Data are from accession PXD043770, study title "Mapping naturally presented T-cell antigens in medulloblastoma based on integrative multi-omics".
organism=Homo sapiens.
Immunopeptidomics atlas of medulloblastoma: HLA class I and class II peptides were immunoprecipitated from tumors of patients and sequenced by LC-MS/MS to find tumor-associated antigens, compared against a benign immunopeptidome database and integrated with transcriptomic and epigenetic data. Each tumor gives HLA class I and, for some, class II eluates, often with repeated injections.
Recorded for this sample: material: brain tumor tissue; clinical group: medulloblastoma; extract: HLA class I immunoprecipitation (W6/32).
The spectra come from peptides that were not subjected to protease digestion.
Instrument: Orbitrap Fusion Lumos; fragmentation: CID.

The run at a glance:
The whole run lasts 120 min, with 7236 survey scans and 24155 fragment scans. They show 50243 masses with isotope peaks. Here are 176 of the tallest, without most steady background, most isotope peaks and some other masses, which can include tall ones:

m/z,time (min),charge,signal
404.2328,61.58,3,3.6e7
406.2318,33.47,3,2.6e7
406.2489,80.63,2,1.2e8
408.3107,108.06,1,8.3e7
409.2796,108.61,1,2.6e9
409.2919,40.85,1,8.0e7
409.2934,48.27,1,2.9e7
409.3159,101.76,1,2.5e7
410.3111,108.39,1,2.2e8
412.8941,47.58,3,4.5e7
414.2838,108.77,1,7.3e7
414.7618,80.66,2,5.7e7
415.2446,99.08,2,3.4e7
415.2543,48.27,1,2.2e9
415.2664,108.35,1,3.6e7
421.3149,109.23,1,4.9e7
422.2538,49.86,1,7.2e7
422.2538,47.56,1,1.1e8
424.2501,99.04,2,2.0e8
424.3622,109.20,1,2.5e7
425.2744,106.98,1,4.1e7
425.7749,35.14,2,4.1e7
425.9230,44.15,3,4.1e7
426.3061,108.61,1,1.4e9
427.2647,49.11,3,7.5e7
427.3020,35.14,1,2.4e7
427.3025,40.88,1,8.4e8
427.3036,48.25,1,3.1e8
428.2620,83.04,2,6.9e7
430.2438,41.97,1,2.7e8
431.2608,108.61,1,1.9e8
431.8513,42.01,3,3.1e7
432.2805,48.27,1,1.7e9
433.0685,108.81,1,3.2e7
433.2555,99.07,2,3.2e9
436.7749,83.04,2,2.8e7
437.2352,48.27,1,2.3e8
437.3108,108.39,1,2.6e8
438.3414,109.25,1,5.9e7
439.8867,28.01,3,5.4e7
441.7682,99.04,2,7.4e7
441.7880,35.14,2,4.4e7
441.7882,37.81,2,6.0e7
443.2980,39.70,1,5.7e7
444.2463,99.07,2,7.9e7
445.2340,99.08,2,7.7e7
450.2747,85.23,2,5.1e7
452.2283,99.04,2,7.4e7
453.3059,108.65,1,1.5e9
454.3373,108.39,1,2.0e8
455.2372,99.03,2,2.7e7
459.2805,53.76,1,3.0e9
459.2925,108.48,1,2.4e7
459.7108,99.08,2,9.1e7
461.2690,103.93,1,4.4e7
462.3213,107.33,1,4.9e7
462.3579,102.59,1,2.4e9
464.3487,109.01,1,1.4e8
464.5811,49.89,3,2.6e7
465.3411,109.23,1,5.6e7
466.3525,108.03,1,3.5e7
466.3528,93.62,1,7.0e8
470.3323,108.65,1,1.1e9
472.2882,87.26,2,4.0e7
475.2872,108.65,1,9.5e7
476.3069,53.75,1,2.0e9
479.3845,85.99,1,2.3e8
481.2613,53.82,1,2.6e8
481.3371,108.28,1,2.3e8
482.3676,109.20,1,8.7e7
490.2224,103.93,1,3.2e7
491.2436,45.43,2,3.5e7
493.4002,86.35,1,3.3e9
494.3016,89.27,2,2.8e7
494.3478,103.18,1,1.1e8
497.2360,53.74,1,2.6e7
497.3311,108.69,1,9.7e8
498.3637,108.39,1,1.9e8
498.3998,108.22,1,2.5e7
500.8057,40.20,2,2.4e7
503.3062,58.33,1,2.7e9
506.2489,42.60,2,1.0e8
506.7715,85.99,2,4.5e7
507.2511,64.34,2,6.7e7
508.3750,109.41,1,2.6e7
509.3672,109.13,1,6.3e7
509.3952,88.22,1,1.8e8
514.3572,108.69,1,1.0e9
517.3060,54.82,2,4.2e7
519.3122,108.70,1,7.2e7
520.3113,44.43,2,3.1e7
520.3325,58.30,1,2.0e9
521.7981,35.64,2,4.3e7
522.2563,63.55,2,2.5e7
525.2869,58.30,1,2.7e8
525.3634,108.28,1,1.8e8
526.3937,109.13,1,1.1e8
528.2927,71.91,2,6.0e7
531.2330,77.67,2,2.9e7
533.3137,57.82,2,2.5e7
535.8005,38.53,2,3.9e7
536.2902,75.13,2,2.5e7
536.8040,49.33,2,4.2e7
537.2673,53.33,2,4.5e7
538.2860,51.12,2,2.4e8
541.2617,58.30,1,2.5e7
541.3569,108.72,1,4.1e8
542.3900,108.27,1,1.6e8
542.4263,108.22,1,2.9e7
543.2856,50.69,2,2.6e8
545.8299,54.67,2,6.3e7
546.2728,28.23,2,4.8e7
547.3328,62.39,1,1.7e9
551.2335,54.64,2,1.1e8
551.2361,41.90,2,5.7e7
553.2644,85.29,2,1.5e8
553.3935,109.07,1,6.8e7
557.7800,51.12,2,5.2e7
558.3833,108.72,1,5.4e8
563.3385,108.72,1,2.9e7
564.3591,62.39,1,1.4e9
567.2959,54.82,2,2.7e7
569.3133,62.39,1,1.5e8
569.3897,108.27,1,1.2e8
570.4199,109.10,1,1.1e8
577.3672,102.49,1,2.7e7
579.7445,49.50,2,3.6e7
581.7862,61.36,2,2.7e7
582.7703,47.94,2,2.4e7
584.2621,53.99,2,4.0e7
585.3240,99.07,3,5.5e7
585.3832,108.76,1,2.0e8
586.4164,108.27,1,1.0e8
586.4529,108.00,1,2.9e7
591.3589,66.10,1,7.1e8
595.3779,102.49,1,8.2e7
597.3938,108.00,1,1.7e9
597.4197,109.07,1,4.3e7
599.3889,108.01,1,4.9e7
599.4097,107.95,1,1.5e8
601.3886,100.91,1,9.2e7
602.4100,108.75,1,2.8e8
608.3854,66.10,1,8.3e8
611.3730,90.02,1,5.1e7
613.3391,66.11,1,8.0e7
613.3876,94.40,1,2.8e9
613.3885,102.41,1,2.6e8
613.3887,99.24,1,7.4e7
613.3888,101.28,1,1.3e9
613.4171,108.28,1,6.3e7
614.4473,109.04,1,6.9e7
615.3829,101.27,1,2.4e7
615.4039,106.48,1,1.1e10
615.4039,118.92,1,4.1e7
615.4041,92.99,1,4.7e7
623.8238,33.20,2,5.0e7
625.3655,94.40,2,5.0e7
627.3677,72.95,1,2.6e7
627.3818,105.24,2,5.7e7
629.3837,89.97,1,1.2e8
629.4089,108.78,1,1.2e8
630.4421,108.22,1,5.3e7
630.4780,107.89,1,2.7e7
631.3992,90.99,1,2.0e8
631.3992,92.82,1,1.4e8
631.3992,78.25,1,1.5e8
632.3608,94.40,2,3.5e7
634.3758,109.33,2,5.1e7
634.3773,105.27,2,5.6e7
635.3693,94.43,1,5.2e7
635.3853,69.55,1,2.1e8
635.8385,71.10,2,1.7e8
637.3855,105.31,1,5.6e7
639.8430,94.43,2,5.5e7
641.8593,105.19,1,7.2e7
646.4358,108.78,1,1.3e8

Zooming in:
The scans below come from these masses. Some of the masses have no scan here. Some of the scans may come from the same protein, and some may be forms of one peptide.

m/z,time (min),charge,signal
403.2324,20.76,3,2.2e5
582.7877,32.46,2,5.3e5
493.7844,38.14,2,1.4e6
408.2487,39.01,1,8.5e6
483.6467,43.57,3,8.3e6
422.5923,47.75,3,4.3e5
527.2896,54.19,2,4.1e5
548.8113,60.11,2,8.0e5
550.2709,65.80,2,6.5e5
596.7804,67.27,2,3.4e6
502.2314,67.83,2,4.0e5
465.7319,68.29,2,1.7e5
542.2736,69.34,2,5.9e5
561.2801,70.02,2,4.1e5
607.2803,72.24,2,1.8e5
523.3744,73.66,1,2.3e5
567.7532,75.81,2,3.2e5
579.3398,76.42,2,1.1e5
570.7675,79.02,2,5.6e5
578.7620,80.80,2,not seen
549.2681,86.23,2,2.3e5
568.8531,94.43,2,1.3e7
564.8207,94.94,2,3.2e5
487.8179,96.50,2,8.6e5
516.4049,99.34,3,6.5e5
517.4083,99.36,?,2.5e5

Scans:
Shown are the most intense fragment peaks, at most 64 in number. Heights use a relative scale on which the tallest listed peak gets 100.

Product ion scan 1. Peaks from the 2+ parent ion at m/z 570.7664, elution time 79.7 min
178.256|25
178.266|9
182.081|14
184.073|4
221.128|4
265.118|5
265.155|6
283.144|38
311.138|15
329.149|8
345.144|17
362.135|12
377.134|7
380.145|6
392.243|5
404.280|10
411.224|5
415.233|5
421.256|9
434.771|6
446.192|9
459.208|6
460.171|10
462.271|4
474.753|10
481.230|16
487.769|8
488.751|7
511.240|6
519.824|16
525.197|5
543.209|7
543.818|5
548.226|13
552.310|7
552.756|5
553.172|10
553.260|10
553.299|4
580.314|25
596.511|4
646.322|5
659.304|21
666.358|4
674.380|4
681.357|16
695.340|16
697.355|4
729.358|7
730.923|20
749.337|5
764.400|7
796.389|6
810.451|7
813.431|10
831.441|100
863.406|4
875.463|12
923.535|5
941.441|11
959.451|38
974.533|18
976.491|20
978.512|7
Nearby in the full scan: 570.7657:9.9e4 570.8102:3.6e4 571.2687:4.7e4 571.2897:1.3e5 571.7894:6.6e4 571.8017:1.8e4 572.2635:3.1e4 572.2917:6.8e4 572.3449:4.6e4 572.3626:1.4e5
Interpretation: IFTAFDTYY, 99%
Source protein: EF-hand calcium-binding domain-containing protein 11 (EFCAB11, Q9BUY7)
Fragment matches: 182.08 -> y1 | 345.14 -> y2 | 415.23 -> b4-H2O | 446.19 -> y3 | 543.21 -> y4-H2O | 580.31 -> b5 | 695.34 -> b6 | 796.39 -> b7 | 941.44 -> b8-H2O | 959.45 -> b8
Likely co-fragmented peptide: YFGKLGFYF (2+), giving 311.14 -> b2 | 329.15 -> y2 | 646.32 -> y5 | 666.36 -> b6 | 813.43 -> b7 | 831.44 -> y7 | 976.49 -> b8 | 978.51 -> y8

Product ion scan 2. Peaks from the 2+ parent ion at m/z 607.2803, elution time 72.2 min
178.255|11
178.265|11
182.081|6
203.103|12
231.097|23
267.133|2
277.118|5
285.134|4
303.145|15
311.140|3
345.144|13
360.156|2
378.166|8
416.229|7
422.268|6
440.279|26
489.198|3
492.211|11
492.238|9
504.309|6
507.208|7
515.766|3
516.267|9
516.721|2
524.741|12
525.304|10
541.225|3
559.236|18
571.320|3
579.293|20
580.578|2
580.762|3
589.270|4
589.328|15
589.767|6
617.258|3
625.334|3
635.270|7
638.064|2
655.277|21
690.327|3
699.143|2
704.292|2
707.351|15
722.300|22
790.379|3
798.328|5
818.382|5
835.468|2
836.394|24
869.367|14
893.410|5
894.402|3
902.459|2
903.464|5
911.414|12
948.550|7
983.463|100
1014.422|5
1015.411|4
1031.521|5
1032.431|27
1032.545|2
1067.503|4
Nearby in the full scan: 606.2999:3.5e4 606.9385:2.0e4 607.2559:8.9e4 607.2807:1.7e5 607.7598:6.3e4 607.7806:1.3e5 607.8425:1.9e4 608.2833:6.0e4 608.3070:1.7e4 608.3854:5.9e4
Interpretation: TEFEQYLHF, 99%
Source protein: Transcription factor SOX-17 (SOX17, Q9H6I2)
Fragment matches: 203.10 -> a2 | 231.10 -> b2 | 277.12 -> int(EF) | 285.13 -> y2-H2O | 303.15 -> y2 | 360.16 -> b3-H2O | 378.17 -> b3 | 416.23 -> y3 | 489.20 -> b4-H2O | 492.24 -> y7++ | 507.21 -> b4 | 524.74 -> b8++ | 579.29 -> y4 | 617.26 -> b5-H2O | 635.27 -> b5 | 690.33 -> y5-NH3 | 707.35 -> y5 | 798.33 -> b6 | 818.38 -> y6-H2O | 836.39 -> y6 | 893.41 -> b7-H2O | 911.41 -> b7 | 983.46 -> y7
Likely co-fragmented peptide: SLNDEYFYY (2+), giving 182.08 -> y1 | 345.14 -> y2 | 492.21 -> y3 | 559.24 -> b5 | 655.28 -> y4 | 722.30 -> b6 | 869.37 -> b7 | 1032.43 -> b8

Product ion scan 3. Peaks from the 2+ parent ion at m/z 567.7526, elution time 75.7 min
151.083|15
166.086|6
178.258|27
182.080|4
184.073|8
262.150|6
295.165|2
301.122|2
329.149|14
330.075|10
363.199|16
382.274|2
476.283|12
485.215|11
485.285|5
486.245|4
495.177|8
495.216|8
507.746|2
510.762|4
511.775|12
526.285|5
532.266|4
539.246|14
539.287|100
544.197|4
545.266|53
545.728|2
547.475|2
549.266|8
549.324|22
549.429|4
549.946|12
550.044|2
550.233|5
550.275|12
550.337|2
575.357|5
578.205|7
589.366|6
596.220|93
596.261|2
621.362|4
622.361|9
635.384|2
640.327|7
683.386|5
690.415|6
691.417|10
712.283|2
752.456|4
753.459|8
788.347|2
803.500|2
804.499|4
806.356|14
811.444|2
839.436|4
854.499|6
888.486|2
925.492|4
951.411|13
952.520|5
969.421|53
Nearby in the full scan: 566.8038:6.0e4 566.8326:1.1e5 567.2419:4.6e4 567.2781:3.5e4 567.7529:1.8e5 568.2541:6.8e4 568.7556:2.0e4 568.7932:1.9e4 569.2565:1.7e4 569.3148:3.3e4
Interpretation: SEYDTPLYF, 99%
Source protein: Actin-histidine N-methyltransferase (SETD3, Q86TU7)
Fragment matches: 166.09 -> y1 | 329.15 -> y2 | 495.18 -> b4 | 539.29 -> y4 | 578.21 -> b5-H2O | 596.22 -> b5 | 640.33 -> y5 | 788.35 -> b7-H2O | 806.36 -> b7 | 951.41 -> b8-H2O | 969.42 -> b8

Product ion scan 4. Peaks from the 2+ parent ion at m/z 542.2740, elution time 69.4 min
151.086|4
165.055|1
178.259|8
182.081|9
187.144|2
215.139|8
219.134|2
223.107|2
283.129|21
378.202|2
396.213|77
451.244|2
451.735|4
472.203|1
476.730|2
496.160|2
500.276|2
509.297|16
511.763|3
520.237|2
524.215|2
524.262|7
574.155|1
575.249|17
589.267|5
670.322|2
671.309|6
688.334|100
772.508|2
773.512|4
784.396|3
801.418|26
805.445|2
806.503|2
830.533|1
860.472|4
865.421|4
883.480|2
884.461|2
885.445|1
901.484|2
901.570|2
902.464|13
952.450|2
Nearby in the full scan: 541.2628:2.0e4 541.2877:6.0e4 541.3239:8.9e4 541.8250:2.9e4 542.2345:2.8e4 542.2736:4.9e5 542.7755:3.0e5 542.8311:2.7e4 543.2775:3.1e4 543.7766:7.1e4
Interpretation: MESNLIITY, 98%
Source protein: Sodium-dependent lysophosphatidylcholine symporter 1 (MFSD2A, Q8NA29)
Fragment matches: 182.08 -> y1 | 187.14 -> int(IT-CO) | 215.14 -> int(IT) | 283.13 -> y2 | 378.20 -> y3-H2O | 396.21 -> y3 | 509.30 -> y4 | 575.25 -> b5 | 670.32 -> b6-H2O | 671.31 -> b6-NH3 | 688.33 -> b6 | 784.40 -> b7-NH3 | 801.42 -> b7 | 805.45 -> y7-H2O | 884.46 -> b8-H2O | 885.45 -> b8-NH3 | 902.46 -> b8

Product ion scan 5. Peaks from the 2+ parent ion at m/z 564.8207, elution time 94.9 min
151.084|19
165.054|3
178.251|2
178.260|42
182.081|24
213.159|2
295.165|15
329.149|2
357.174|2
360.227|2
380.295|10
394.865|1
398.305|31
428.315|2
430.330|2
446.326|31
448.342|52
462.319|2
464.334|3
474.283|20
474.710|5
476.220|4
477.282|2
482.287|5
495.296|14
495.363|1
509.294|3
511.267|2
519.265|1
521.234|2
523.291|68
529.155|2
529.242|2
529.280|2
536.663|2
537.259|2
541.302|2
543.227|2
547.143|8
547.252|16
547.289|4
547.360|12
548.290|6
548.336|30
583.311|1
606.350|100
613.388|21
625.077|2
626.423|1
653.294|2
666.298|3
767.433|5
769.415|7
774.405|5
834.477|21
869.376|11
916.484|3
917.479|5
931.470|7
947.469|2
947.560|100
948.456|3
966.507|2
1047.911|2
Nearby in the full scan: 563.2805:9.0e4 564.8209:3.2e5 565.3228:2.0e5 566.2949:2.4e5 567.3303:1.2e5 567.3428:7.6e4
Interpretation: VLFYPTLLY, 99%
Source protein: Phosphatidylglycerophosphatase and protein-tyrosine phosphatase 1 (PTPMT1, Q8WUK0)
Fragment matches: 182.08 -> y1 | 213.16 -> b2 | 295.17 -> y2 | 360.23 -> b3 | 495.30 -> a4 | 509.29 -> y4 | 523.29 -> b4 | 606.35 -> y5 | 769.42 -> y6 | 834.48 -> b7 | 916.48 -> y7 | 947.56 -> b8

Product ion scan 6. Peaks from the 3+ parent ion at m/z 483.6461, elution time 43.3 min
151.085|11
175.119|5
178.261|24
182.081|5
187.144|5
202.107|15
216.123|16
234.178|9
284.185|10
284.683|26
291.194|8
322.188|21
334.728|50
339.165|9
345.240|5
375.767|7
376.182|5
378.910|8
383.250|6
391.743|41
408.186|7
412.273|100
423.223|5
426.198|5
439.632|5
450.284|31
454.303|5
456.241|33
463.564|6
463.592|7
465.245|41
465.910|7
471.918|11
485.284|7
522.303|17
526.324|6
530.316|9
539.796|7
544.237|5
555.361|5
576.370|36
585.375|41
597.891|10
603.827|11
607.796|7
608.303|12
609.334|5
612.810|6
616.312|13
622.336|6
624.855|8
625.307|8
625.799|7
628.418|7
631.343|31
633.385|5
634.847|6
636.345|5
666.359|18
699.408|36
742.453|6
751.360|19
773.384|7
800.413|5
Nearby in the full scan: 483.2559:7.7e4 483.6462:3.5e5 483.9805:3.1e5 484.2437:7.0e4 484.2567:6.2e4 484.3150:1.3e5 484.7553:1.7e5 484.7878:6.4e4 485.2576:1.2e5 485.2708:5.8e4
Interpretation: unknown

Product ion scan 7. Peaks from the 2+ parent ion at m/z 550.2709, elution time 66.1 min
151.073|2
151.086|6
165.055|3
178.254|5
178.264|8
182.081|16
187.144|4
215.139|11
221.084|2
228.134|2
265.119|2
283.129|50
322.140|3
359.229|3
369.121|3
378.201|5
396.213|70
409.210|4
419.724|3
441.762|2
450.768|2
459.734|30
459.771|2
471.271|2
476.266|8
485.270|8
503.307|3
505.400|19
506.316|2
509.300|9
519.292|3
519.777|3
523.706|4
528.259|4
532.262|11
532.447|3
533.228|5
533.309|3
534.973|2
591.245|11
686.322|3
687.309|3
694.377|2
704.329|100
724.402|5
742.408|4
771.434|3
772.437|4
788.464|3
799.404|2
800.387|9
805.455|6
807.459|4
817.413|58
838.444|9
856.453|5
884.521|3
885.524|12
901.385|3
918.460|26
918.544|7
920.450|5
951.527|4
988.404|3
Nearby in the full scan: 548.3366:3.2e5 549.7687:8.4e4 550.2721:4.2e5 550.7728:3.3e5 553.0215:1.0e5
Against scan 4, this peptide measures about 15.99 Da heavier. Recurring here: scan 4's y1, y2, y3 and y4. Shifted by that mass: that scan's b5 to 591.25, b6 to 704.33, b7 to 817.41, b8 to 918.46.
Interpretation: M[Oxidation]ESNLIITY, 99%
Source protein: Sodium-dependent lysophosphatidylcholine symporter 1 (MFSD2A, Q8NA29)
Fragment matches: 182.08 -> y1 | 187.14 -> int(IT-CO) | 215.14 -> int(IT) | 228.13 -> int(NL) | 265.12 -> y2-H2O | 283.13 -> y2 | 378.20 -> y3-H2O | 396.21 -> y3 | 509.30 -> y4 | 591.25 -> b5 | 686.32 -> b6-H2O | 687.31 -> b6-NH3 | 704.33 -> b6 | 799.40 -> b7-H2O | 800.39 -> b7-NH3 | 817.41 -> b7 | 918.46 -> b8

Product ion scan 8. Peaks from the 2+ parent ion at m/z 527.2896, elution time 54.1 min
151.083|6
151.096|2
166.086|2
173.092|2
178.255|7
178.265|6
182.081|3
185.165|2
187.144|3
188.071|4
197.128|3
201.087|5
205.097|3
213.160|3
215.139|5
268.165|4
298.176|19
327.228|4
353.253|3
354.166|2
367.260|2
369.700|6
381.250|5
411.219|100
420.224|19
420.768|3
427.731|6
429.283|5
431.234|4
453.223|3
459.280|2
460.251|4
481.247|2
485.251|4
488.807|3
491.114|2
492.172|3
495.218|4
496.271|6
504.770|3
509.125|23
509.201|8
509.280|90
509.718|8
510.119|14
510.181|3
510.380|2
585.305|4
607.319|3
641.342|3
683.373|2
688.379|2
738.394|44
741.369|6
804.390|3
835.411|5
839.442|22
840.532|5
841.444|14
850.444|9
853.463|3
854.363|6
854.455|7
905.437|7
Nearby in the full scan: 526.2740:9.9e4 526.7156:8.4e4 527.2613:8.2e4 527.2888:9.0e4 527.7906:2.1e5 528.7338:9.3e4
Interpretation: ITTPGVRFY, 99%
Source protein: E3 ubiquitin-protein ligase MYCBP2 (MYCBP2, O75592)
Fragment matches: 182.08 -> y1 | 187.14 -> a2 | 197.13 -> b2-H2O | 215.14 -> b2 | 298.18 -> b3-H2O | 369.70 -> y6++ | 411.22 -> y7-H2O++ | 420.22 -> y7++ | 485.25 -> y3 | 641.34 -> y5 | 738.39 -> y6 | 839.44 -> y7

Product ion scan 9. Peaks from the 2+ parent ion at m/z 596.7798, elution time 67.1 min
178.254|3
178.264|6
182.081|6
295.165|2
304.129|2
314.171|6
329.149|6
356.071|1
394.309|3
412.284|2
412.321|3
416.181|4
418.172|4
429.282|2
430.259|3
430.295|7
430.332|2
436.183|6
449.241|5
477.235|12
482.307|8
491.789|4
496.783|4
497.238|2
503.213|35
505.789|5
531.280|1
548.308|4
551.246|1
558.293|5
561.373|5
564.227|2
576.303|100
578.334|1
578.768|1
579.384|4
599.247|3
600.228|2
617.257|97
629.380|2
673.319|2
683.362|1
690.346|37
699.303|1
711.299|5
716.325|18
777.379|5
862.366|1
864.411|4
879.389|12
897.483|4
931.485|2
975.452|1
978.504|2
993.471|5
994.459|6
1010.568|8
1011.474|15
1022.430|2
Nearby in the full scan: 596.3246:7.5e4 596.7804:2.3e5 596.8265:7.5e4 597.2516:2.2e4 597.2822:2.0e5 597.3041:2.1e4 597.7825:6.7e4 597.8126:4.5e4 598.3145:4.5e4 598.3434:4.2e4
Interpretation: AEIYVNSSFY, 99%
Source protein: Broad substrate specificity ATP-binding cassette transporter ABCG2 (ABCG2, Q9UNQ0)
Fragment matches: 182.08 -> y1 | 314.17 -> b3 | 329.15 -> y2 | 416.18 -> y3 | 436.18 -> int(NSSF) | 449.24 -> a4 | 477.24 -> b4 | 503.21 -> y4 | 548.31 -> a5 | 558.29 -> b5-H2O | 576.30 -> b5 | 599.25 -> y5-H2O | 600.23 -> y5-NH3 | 617.26 -> y5 | 673.32 -> b6-NH3 | 690.35 -> b6 | 699.30 -> y6-NH3 | 716.33 -> y6 | 777.38 -> b7 | 862.37 -> y7-NH3 | 864.41 -> b8 | 879.39 -> y7 | 975.45 -> y8-NH3 | 993.47 -> b9-H2O | 994.46 -> b9-NH3 | 1011.47 -> b9

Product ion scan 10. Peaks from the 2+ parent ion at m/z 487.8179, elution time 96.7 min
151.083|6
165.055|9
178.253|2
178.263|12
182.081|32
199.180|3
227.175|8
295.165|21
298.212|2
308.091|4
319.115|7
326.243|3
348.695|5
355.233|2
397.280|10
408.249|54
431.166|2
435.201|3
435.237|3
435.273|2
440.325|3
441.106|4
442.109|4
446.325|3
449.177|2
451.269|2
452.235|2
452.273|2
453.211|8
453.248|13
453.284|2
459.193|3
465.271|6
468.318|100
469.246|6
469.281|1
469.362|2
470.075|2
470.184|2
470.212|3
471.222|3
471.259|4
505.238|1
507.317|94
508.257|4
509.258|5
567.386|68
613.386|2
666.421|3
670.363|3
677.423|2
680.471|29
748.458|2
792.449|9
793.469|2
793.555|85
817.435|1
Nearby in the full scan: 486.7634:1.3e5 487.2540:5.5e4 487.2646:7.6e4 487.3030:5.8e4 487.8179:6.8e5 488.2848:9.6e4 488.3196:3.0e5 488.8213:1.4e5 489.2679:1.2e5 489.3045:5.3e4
Interpretation: LLAGLVLLY, 99%
Source protein: Endothelial cell-selective adhesion molecule (ESAM, Q96AP7)
Fragment matches: 182.08 -> y1 | 199.18 -> a2 | 227.18 -> b2 | 295.17 -> y2 | 298.21 -> b3 | 326.24 -> int(LVL) | 355.23 -> b4 | 408.25 -> y3 | 440.33 -> a5 | 468.32 -> b5 | 507.32 -> y4 | 567.39 -> b6 | 677.42 -> y6 | 680.47 -> b7 | 748.46 -> y7 | 793.56 -> b8

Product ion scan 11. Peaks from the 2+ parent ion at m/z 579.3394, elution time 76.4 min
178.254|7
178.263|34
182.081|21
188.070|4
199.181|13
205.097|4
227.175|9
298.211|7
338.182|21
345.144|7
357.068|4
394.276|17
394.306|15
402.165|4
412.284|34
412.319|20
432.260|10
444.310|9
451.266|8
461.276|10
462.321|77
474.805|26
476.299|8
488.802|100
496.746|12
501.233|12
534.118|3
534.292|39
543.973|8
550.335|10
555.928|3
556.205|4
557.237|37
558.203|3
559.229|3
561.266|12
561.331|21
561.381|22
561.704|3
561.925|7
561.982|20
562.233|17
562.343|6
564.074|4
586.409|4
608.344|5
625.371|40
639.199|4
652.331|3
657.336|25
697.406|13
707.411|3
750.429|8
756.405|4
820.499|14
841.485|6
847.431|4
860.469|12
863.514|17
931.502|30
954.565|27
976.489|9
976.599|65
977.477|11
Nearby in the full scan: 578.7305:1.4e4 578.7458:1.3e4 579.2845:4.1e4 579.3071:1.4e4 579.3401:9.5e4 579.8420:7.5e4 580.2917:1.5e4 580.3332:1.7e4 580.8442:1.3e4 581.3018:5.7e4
Interpretation: LIAYFVLRY, 99%
Source protein: ATP-binding cassette sub-family G member 1 (ABCG1, P45844)
Fragment matches: 182.08 -> y1 | 199.18 -> a2 | 227.18 -> b2 | 298.21 -> b3 | 338.18 -> y2 | 451.27 -> y3 | 461.28 -> b4 | 488.80 -> b8++ | 550.34 -> y4 | 608.34 -> b5 | 697.41 -> y5 | 707.41 -> b6 | 820.50 -> b7 | 860.47 -> y6 | 931.50 -> y7 | 976.60 -> b8
Likely co-fragmented peptide: KEYIPPLIW (2+), giving 205.10 -> y1 | 534.29 -> b4 | 625.37 -> y5 | 841.49 -> b7 | 954.57 -> b8

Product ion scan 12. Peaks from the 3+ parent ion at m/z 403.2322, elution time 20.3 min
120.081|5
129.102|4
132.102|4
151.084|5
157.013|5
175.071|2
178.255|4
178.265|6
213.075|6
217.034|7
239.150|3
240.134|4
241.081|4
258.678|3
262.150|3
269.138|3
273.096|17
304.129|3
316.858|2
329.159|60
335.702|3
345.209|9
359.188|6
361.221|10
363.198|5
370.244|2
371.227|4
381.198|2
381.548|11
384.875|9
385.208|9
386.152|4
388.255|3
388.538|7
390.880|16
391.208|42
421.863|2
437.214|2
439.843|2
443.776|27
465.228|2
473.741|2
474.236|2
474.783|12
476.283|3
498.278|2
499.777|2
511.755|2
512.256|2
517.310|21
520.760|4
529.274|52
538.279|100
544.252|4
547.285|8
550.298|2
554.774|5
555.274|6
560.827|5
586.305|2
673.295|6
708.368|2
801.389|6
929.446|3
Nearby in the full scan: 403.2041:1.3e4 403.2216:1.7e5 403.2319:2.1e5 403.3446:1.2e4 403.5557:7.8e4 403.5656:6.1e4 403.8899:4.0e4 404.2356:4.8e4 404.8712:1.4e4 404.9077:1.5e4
Interpretation: SSFPGKKITSR, 90%
Source protein: CREB3 regulatory factor (CREBRF, Q8IUR6)
Fragment matches: 120.08 -> immonium F | 175.07 -> b2 | 262.15 -> y2 | 304.13 -> b3-H2O | 345.21 -> y9+++ | 363.20 -> y3 | 443.78 -> y8++ | 476.28 -> y4 | 517.31 -> y9++ | 560.83 -> y10++

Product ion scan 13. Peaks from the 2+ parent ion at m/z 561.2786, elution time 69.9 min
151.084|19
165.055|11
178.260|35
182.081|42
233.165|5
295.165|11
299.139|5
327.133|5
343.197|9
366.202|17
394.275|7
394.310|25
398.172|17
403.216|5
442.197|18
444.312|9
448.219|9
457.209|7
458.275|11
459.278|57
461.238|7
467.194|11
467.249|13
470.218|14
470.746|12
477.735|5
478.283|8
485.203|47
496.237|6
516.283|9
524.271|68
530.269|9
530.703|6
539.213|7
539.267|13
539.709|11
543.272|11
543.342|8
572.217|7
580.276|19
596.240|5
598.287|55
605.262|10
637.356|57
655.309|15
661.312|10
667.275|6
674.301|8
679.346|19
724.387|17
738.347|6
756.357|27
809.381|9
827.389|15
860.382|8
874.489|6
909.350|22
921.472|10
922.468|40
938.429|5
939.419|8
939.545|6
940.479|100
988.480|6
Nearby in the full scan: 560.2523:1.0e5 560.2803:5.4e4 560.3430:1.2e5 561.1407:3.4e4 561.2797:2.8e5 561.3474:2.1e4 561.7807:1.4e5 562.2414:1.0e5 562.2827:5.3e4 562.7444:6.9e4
Interpretation: YYASLGTALY, 99%
Source protein: Protein mono-ADP-ribosyltransferase PARP14 (PARP14, Q460N5)
Fragment matches: 182.08 -> y1 | 295.17 -> y2 | 299.14 -> a2 | 327.13 -> b2 | 343.20 -> int(LGTA) | 366.20 -> y3 | 398.17 -> b3 | 457.21 -> a4 | 467.19 -> b4-H2O | 467.25 -> y4 | 485.20 -> b4 | 524.27 -> y5 | 580.28 -> b5-H2O | 598.29 -> b5 | 637.36 -> y6 | 655.31 -> b6 | 724.39 -> y7 | 738.35 -> b7-H2O | 756.36 -> b7 | 809.38 -> b8-H2O | 827.39 -> b8 | 922.47 -> b9-H2O | 940.48 -> b9
Likely co-fragmented peptide: FIPSAYPYY (2+), giving 442.20 -> y3 | 516.28 -> b5 | 605.26 -> y4 | 679.35 -> b6 | 860.38 -> y7

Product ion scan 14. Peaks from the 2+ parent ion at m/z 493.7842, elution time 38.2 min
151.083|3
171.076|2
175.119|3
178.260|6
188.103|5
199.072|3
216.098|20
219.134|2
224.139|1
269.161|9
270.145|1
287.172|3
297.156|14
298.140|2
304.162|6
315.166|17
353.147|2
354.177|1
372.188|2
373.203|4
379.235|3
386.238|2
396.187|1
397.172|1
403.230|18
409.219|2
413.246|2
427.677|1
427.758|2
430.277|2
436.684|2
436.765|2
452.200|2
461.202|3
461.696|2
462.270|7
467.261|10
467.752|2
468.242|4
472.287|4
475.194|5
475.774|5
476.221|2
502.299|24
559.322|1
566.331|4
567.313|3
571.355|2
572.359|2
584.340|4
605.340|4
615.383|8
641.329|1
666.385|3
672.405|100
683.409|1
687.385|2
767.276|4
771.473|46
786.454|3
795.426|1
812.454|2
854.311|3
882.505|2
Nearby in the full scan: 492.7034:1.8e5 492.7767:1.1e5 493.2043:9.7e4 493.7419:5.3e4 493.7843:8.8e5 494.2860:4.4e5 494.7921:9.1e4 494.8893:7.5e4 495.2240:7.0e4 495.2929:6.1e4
Interpretation: NTVGLVVER, 99%
Source protein: 3-hydroxyanthranilate 3,4-dioxygenase (HAAO, P46952)
Fragment matches: 175.12 -> y1 | 188.10 -> a2 | 199.07 -> b2-NH3 | 216.10 -> b2 | 287.17 -> a3 | 297.16 -> b3-H2O | 298.14 -> b3-NH3 | 304.16 -> y2 | 315.17 -> b3 | 354.18 -> b4-H2O | 372.19 -> b4 | 386.24 -> y7++ | 403.23 -> y3 | 427.76 -> y8-H2O++ | 436.77 -> y8++ | 467.26 -> b5-H2O | 468.24 -> b5-NH3 | 502.30 -> y4 | 566.33 -> b6-H2O | 567.31 -> b6-NH3 | 584.34 -> b6 | 615.38 -> y5 | 666.39 -> b7-NH3 | 672.41 -> y6 | 683.41 -> b7 | 771.47 -> y7 | 795.43 -> b8-NH3 | 812.45 -> b8

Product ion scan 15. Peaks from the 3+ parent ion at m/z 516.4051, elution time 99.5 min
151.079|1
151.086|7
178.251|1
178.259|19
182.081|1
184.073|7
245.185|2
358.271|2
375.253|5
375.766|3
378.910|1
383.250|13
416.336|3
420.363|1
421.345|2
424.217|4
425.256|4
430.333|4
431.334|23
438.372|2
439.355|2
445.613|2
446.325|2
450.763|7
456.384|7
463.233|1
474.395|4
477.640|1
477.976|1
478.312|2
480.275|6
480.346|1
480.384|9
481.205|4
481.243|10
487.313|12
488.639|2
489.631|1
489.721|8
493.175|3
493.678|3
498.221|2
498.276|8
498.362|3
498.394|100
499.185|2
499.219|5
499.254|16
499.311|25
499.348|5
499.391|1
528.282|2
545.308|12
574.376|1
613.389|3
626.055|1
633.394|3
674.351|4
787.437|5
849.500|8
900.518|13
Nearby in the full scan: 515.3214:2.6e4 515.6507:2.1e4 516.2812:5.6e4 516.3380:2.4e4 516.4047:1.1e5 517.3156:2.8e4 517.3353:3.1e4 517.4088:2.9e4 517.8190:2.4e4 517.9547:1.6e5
Interpretation: no confident match

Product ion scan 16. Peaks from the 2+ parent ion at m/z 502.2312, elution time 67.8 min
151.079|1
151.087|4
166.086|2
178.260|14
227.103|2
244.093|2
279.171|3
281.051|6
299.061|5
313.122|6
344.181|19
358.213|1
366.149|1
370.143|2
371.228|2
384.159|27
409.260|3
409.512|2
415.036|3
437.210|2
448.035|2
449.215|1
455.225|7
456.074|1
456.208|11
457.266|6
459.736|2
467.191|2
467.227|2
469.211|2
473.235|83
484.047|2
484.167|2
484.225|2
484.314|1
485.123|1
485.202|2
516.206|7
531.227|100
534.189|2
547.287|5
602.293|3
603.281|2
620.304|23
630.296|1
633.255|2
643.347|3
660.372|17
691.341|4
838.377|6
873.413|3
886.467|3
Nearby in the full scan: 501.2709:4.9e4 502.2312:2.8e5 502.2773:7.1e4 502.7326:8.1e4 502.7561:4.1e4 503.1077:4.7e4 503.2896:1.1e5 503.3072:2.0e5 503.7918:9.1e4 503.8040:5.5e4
Interpretation: ATSNVFAM[Oxidation]F, 99%
Source protein: Myosin regulatory light polypeptide 9 (MYL9, P24844) (or a close relative)
Fragment matches: 166.09 -> y1 | 313.12 -> y2 | 366.15 -> y3-H2O | 384.16 -> y3 | 455.23 -> b5-H2O | 456.21 -> b5-NH3 | 467.23 -> y4-CH4SO | 473.24 -> b5 | 531.23 -> y4 | 602.29 -> b6-H2O | 603.28 -> b6-NH3 | 620.30 -> b6 | 630.30 -> y5 | 691.34 -> b7 | 838.38 -> b8

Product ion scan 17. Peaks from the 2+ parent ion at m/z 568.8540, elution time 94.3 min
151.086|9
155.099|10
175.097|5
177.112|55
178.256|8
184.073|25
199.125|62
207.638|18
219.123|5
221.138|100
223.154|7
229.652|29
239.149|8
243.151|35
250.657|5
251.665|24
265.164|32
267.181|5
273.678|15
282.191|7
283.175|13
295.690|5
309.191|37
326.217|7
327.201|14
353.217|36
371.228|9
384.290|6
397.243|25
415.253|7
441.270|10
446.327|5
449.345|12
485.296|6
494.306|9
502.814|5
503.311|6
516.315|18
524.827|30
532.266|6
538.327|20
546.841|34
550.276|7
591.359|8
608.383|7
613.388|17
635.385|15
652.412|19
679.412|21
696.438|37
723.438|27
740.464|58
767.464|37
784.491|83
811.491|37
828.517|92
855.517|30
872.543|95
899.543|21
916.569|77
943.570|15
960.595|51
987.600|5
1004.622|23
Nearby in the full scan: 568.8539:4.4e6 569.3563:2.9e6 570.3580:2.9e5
Interpretation: no confident match

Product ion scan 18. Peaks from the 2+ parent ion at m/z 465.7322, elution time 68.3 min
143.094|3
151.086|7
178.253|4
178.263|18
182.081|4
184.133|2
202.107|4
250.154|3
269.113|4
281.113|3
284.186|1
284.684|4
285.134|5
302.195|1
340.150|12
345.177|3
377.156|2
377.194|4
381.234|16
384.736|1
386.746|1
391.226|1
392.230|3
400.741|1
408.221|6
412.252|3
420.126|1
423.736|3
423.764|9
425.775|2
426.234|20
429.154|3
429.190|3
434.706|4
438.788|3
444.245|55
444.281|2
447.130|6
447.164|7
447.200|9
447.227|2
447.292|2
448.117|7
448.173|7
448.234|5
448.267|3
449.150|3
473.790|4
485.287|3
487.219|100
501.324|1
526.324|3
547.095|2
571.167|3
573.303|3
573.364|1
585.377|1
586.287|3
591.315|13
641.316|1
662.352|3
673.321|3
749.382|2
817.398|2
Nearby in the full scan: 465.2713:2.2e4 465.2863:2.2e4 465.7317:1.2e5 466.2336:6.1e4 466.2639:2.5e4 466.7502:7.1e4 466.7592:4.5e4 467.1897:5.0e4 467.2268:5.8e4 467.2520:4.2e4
Interpretation: GSLSVFASY, 99%
Source protein: Transmembrane protein 180 (MFSD13A, Q14CX5)
Fragment matches: 182.08 -> y1 | 269.11 -> y2 | 340.15 -> y3 | 345.18 -> b4 | 426.23 -> b5-H2O | 444.25 -> b5 | 487.22 -> y4 | 573.30 -> b6-H2O | 586.29 -> y5 | 591.32 -> b6 | 662.35 -> b7 | 673.32 -> y6 | 749.38 -> b8

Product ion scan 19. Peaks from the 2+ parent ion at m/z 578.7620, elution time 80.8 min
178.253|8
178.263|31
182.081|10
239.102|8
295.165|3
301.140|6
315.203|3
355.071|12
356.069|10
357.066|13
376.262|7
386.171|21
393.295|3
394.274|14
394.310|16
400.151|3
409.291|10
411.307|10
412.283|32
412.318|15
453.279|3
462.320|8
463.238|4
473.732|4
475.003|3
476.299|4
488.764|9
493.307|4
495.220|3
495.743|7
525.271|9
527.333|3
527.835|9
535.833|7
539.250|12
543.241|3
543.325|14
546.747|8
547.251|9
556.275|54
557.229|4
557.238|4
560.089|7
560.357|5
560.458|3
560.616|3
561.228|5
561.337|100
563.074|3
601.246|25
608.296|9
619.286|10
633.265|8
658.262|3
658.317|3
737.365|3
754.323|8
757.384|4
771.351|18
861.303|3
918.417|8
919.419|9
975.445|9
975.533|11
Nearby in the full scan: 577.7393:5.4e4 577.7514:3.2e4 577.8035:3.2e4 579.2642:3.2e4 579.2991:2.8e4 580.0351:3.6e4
Interpretation: EENDLGLFGY, 99%
Source protein: DNA repair protein complementing XP-C cells (XPC, Q01831)
Fragment matches: 182.08 -> y1 | 239.10 -> y2 | 386.17 -> y3 | 556.28 -> y5 | 601.25 -> b5 | 658.26 -> b6 | 754.32 -> b7-NH3 | 771.35 -> b7 | 918.42 -> b8 | 919.42 -> b8 iso1 | 975.45 -> b9

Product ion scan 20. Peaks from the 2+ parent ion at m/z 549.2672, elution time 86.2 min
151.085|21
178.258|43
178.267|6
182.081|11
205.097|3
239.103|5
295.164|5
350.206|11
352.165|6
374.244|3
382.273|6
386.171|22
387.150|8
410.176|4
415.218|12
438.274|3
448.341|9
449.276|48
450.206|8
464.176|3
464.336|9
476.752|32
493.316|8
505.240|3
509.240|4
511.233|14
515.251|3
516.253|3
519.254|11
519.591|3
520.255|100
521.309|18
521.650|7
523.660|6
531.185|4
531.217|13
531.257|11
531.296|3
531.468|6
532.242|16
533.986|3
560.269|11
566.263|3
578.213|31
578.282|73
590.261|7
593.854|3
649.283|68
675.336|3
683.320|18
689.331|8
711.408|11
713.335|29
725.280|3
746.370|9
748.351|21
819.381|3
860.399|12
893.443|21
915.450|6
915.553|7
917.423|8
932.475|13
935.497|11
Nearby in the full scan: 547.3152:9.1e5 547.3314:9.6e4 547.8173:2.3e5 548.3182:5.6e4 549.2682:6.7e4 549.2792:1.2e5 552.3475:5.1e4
Interpretation: TEALYPAFW, 99%
Source protein: E3 ubiquitin/ISG15 ligase TRIM25 (TRIM25, Q14258)
Fragment matches: 205.10 -> y1 | 352.17 -> y2 | 415.22 -> b4 | 520.26 -> y4 | 560.27 -> b5-H2O | 578.28 -> b5 | 675.34 -> b6 | 683.32 -> y5 | 746.37 -> b7 | 893.44 -> b8
Likely co-fragmented peptide: YVM[Oxidation]VGFFGY (2+), giving 182.08 -> y1 | 239.10 -> y2 | 386.17 -> y3 | 410.18 -> b3 | 509.24 -> b4 | 566.26 -> b5 | 590.26 -> y5 | 689.33 -> y6 | 713.34 -> b6 | 860.40 -> b7 | 917.42 -> b8

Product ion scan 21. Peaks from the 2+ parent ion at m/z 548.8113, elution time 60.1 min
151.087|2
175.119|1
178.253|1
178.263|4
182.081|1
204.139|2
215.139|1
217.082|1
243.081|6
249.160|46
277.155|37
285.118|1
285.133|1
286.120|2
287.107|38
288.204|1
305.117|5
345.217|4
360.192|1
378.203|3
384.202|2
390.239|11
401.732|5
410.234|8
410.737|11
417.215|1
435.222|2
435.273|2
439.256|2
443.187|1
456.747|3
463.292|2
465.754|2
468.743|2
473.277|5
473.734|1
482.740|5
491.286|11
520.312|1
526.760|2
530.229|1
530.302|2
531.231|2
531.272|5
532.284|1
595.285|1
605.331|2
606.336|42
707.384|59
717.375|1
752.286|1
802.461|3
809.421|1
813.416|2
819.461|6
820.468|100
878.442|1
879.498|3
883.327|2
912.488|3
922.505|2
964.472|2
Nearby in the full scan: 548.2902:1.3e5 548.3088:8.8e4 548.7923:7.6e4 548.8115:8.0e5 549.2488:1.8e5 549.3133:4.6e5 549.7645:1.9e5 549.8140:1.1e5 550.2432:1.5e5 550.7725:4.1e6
Interpretation: YIITGGGFLR, 99%
Source protein: Protein mono-ADP-ribosyltransferase PARP14 (PARP14, Q460N5)
Fragment matches: 175.12 -> y1 | 215.14 -> int(IT) | 249.16 -> a2 | 277.16 -> b2 | 288.20 -> y2 | 390.24 -> b3 | 401.73 -> y8-H2O++ | 410.74 -> y8++ | 435.27 -> y3 | 463.29 -> a4 | 473.28 -> b4-H2O | 491.29 -> b4 | 530.30 -> b5-H2O | 532.28 -> y5-NH3 | 605.33 -> b6 | 606.34 -> y6 | 707.38 -> y7 | 802.46 -> y8-H2O | 809.42 -> b8 | 820.47 -> y8 | 922.51 -> b9

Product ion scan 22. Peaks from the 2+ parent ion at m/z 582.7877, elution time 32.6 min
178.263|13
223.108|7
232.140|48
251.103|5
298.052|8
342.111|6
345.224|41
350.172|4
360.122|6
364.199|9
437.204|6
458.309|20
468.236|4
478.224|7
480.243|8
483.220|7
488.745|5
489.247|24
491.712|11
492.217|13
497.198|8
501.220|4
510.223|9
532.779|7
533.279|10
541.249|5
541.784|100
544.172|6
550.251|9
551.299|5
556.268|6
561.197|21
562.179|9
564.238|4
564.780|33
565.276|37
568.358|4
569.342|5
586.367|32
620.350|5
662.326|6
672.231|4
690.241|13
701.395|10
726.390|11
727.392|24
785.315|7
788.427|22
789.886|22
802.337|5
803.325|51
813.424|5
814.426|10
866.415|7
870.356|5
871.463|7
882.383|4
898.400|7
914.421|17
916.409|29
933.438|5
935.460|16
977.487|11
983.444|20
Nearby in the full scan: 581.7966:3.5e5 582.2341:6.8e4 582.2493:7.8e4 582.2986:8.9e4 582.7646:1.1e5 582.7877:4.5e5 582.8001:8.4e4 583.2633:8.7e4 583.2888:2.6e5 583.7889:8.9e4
Interpretation: QTM[Oxidation]SDQIIGR, 99%
Source protein: Heat shock factor-binding protein 1 (HSBP1, O75506)
Fragment matches: 232.14 -> y2 | 345.22 -> y3 | 360.12 -> b3-NH3 | 458.31 -> y4 | 468.24 -> y8++ | 561.20 -> b5-H2O | 562.18 -> b5-NH3 | 569.34 -> y5-NH3 | 586.37 -> y5 | 690.24 -> b6-NH3 | 701.40 -> y6 | 788.43 -> y7 | 802.34 -> b7-H2O | 803.33 -> b7-NH3 | 871.46 -> y8-CH4SO | 916.41 -> b8-NH3 | 933.44 -> b8 | 935.46 -> y8
Likely co-fragmented peptide: SVYSPSGPVNR (2+), giving 350.17 -> b3 | 437.20 -> b4 | 726.39 -> y7 | 813.42 -> y8

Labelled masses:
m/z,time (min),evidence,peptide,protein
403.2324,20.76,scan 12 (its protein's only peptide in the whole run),SSFPGKKITSR,CREBRF (rests on one peptide)
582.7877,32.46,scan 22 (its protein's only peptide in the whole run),QTM[Oxidation]SDQIIGR,HSBP1 (rests on one peptide)
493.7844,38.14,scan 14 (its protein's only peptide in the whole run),NTVGLVVER,HAAO (rests on one peptide)
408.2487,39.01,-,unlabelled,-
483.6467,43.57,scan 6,unlabelled,-
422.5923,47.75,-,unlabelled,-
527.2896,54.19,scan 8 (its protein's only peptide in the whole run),ITTPGVRFY,MYCBP2 (rests on one peptide)
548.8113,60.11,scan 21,YIITGGGFLR,PARP14
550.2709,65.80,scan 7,M[Oxidation]ESNLIITY,MFSD2A
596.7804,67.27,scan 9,AEIYVNSSFY,ABCG2
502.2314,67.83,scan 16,ATSNVFAM[Oxidation]F,MYL9 (or a close relative)
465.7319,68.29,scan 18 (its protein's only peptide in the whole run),GSLSVFASY,MFSD13A (rests on one peptide)
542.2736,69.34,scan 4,MESNLIITY,MFSD2A
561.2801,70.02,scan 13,YYASLGTALY,PARP14
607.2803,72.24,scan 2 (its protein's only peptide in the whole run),TEFEQYLHF,SOX17 (rests on one peptide)
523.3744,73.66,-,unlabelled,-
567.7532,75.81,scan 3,SEYDTPLYF,SETD3
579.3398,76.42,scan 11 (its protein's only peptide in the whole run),LIAYFVLRY,ABCG1 (rests on one peptide)
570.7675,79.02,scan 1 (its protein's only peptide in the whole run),IFTAFDTYY,EFCAB11 (rests on one peptide)
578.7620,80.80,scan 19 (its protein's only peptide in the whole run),EENDLGLFGY,XPC (rests on one peptide)
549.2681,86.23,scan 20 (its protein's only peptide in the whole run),TEALYPAFW,TRIM25 (rests on one peptide)
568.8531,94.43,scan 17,"probably a PEG-type polymer or detergent, one of a series 44.026 Da apart in neutral mass",-
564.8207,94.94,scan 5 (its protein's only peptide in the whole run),VLFYPTLLY,PTPMT1 (rests on one peptide)
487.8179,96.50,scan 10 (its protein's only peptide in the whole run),LLAGLVLLY,ESAM (rests on one peptide)
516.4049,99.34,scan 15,unlabelled,-
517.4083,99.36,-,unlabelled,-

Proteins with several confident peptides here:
- Scans 13 and 21: 2 peptides of Protein mono-ADP-ribosyltransferase PARP14 (PARP14, Q460N5). These scans cover residues 300-309 and 1285-1294 of its 1801 residues.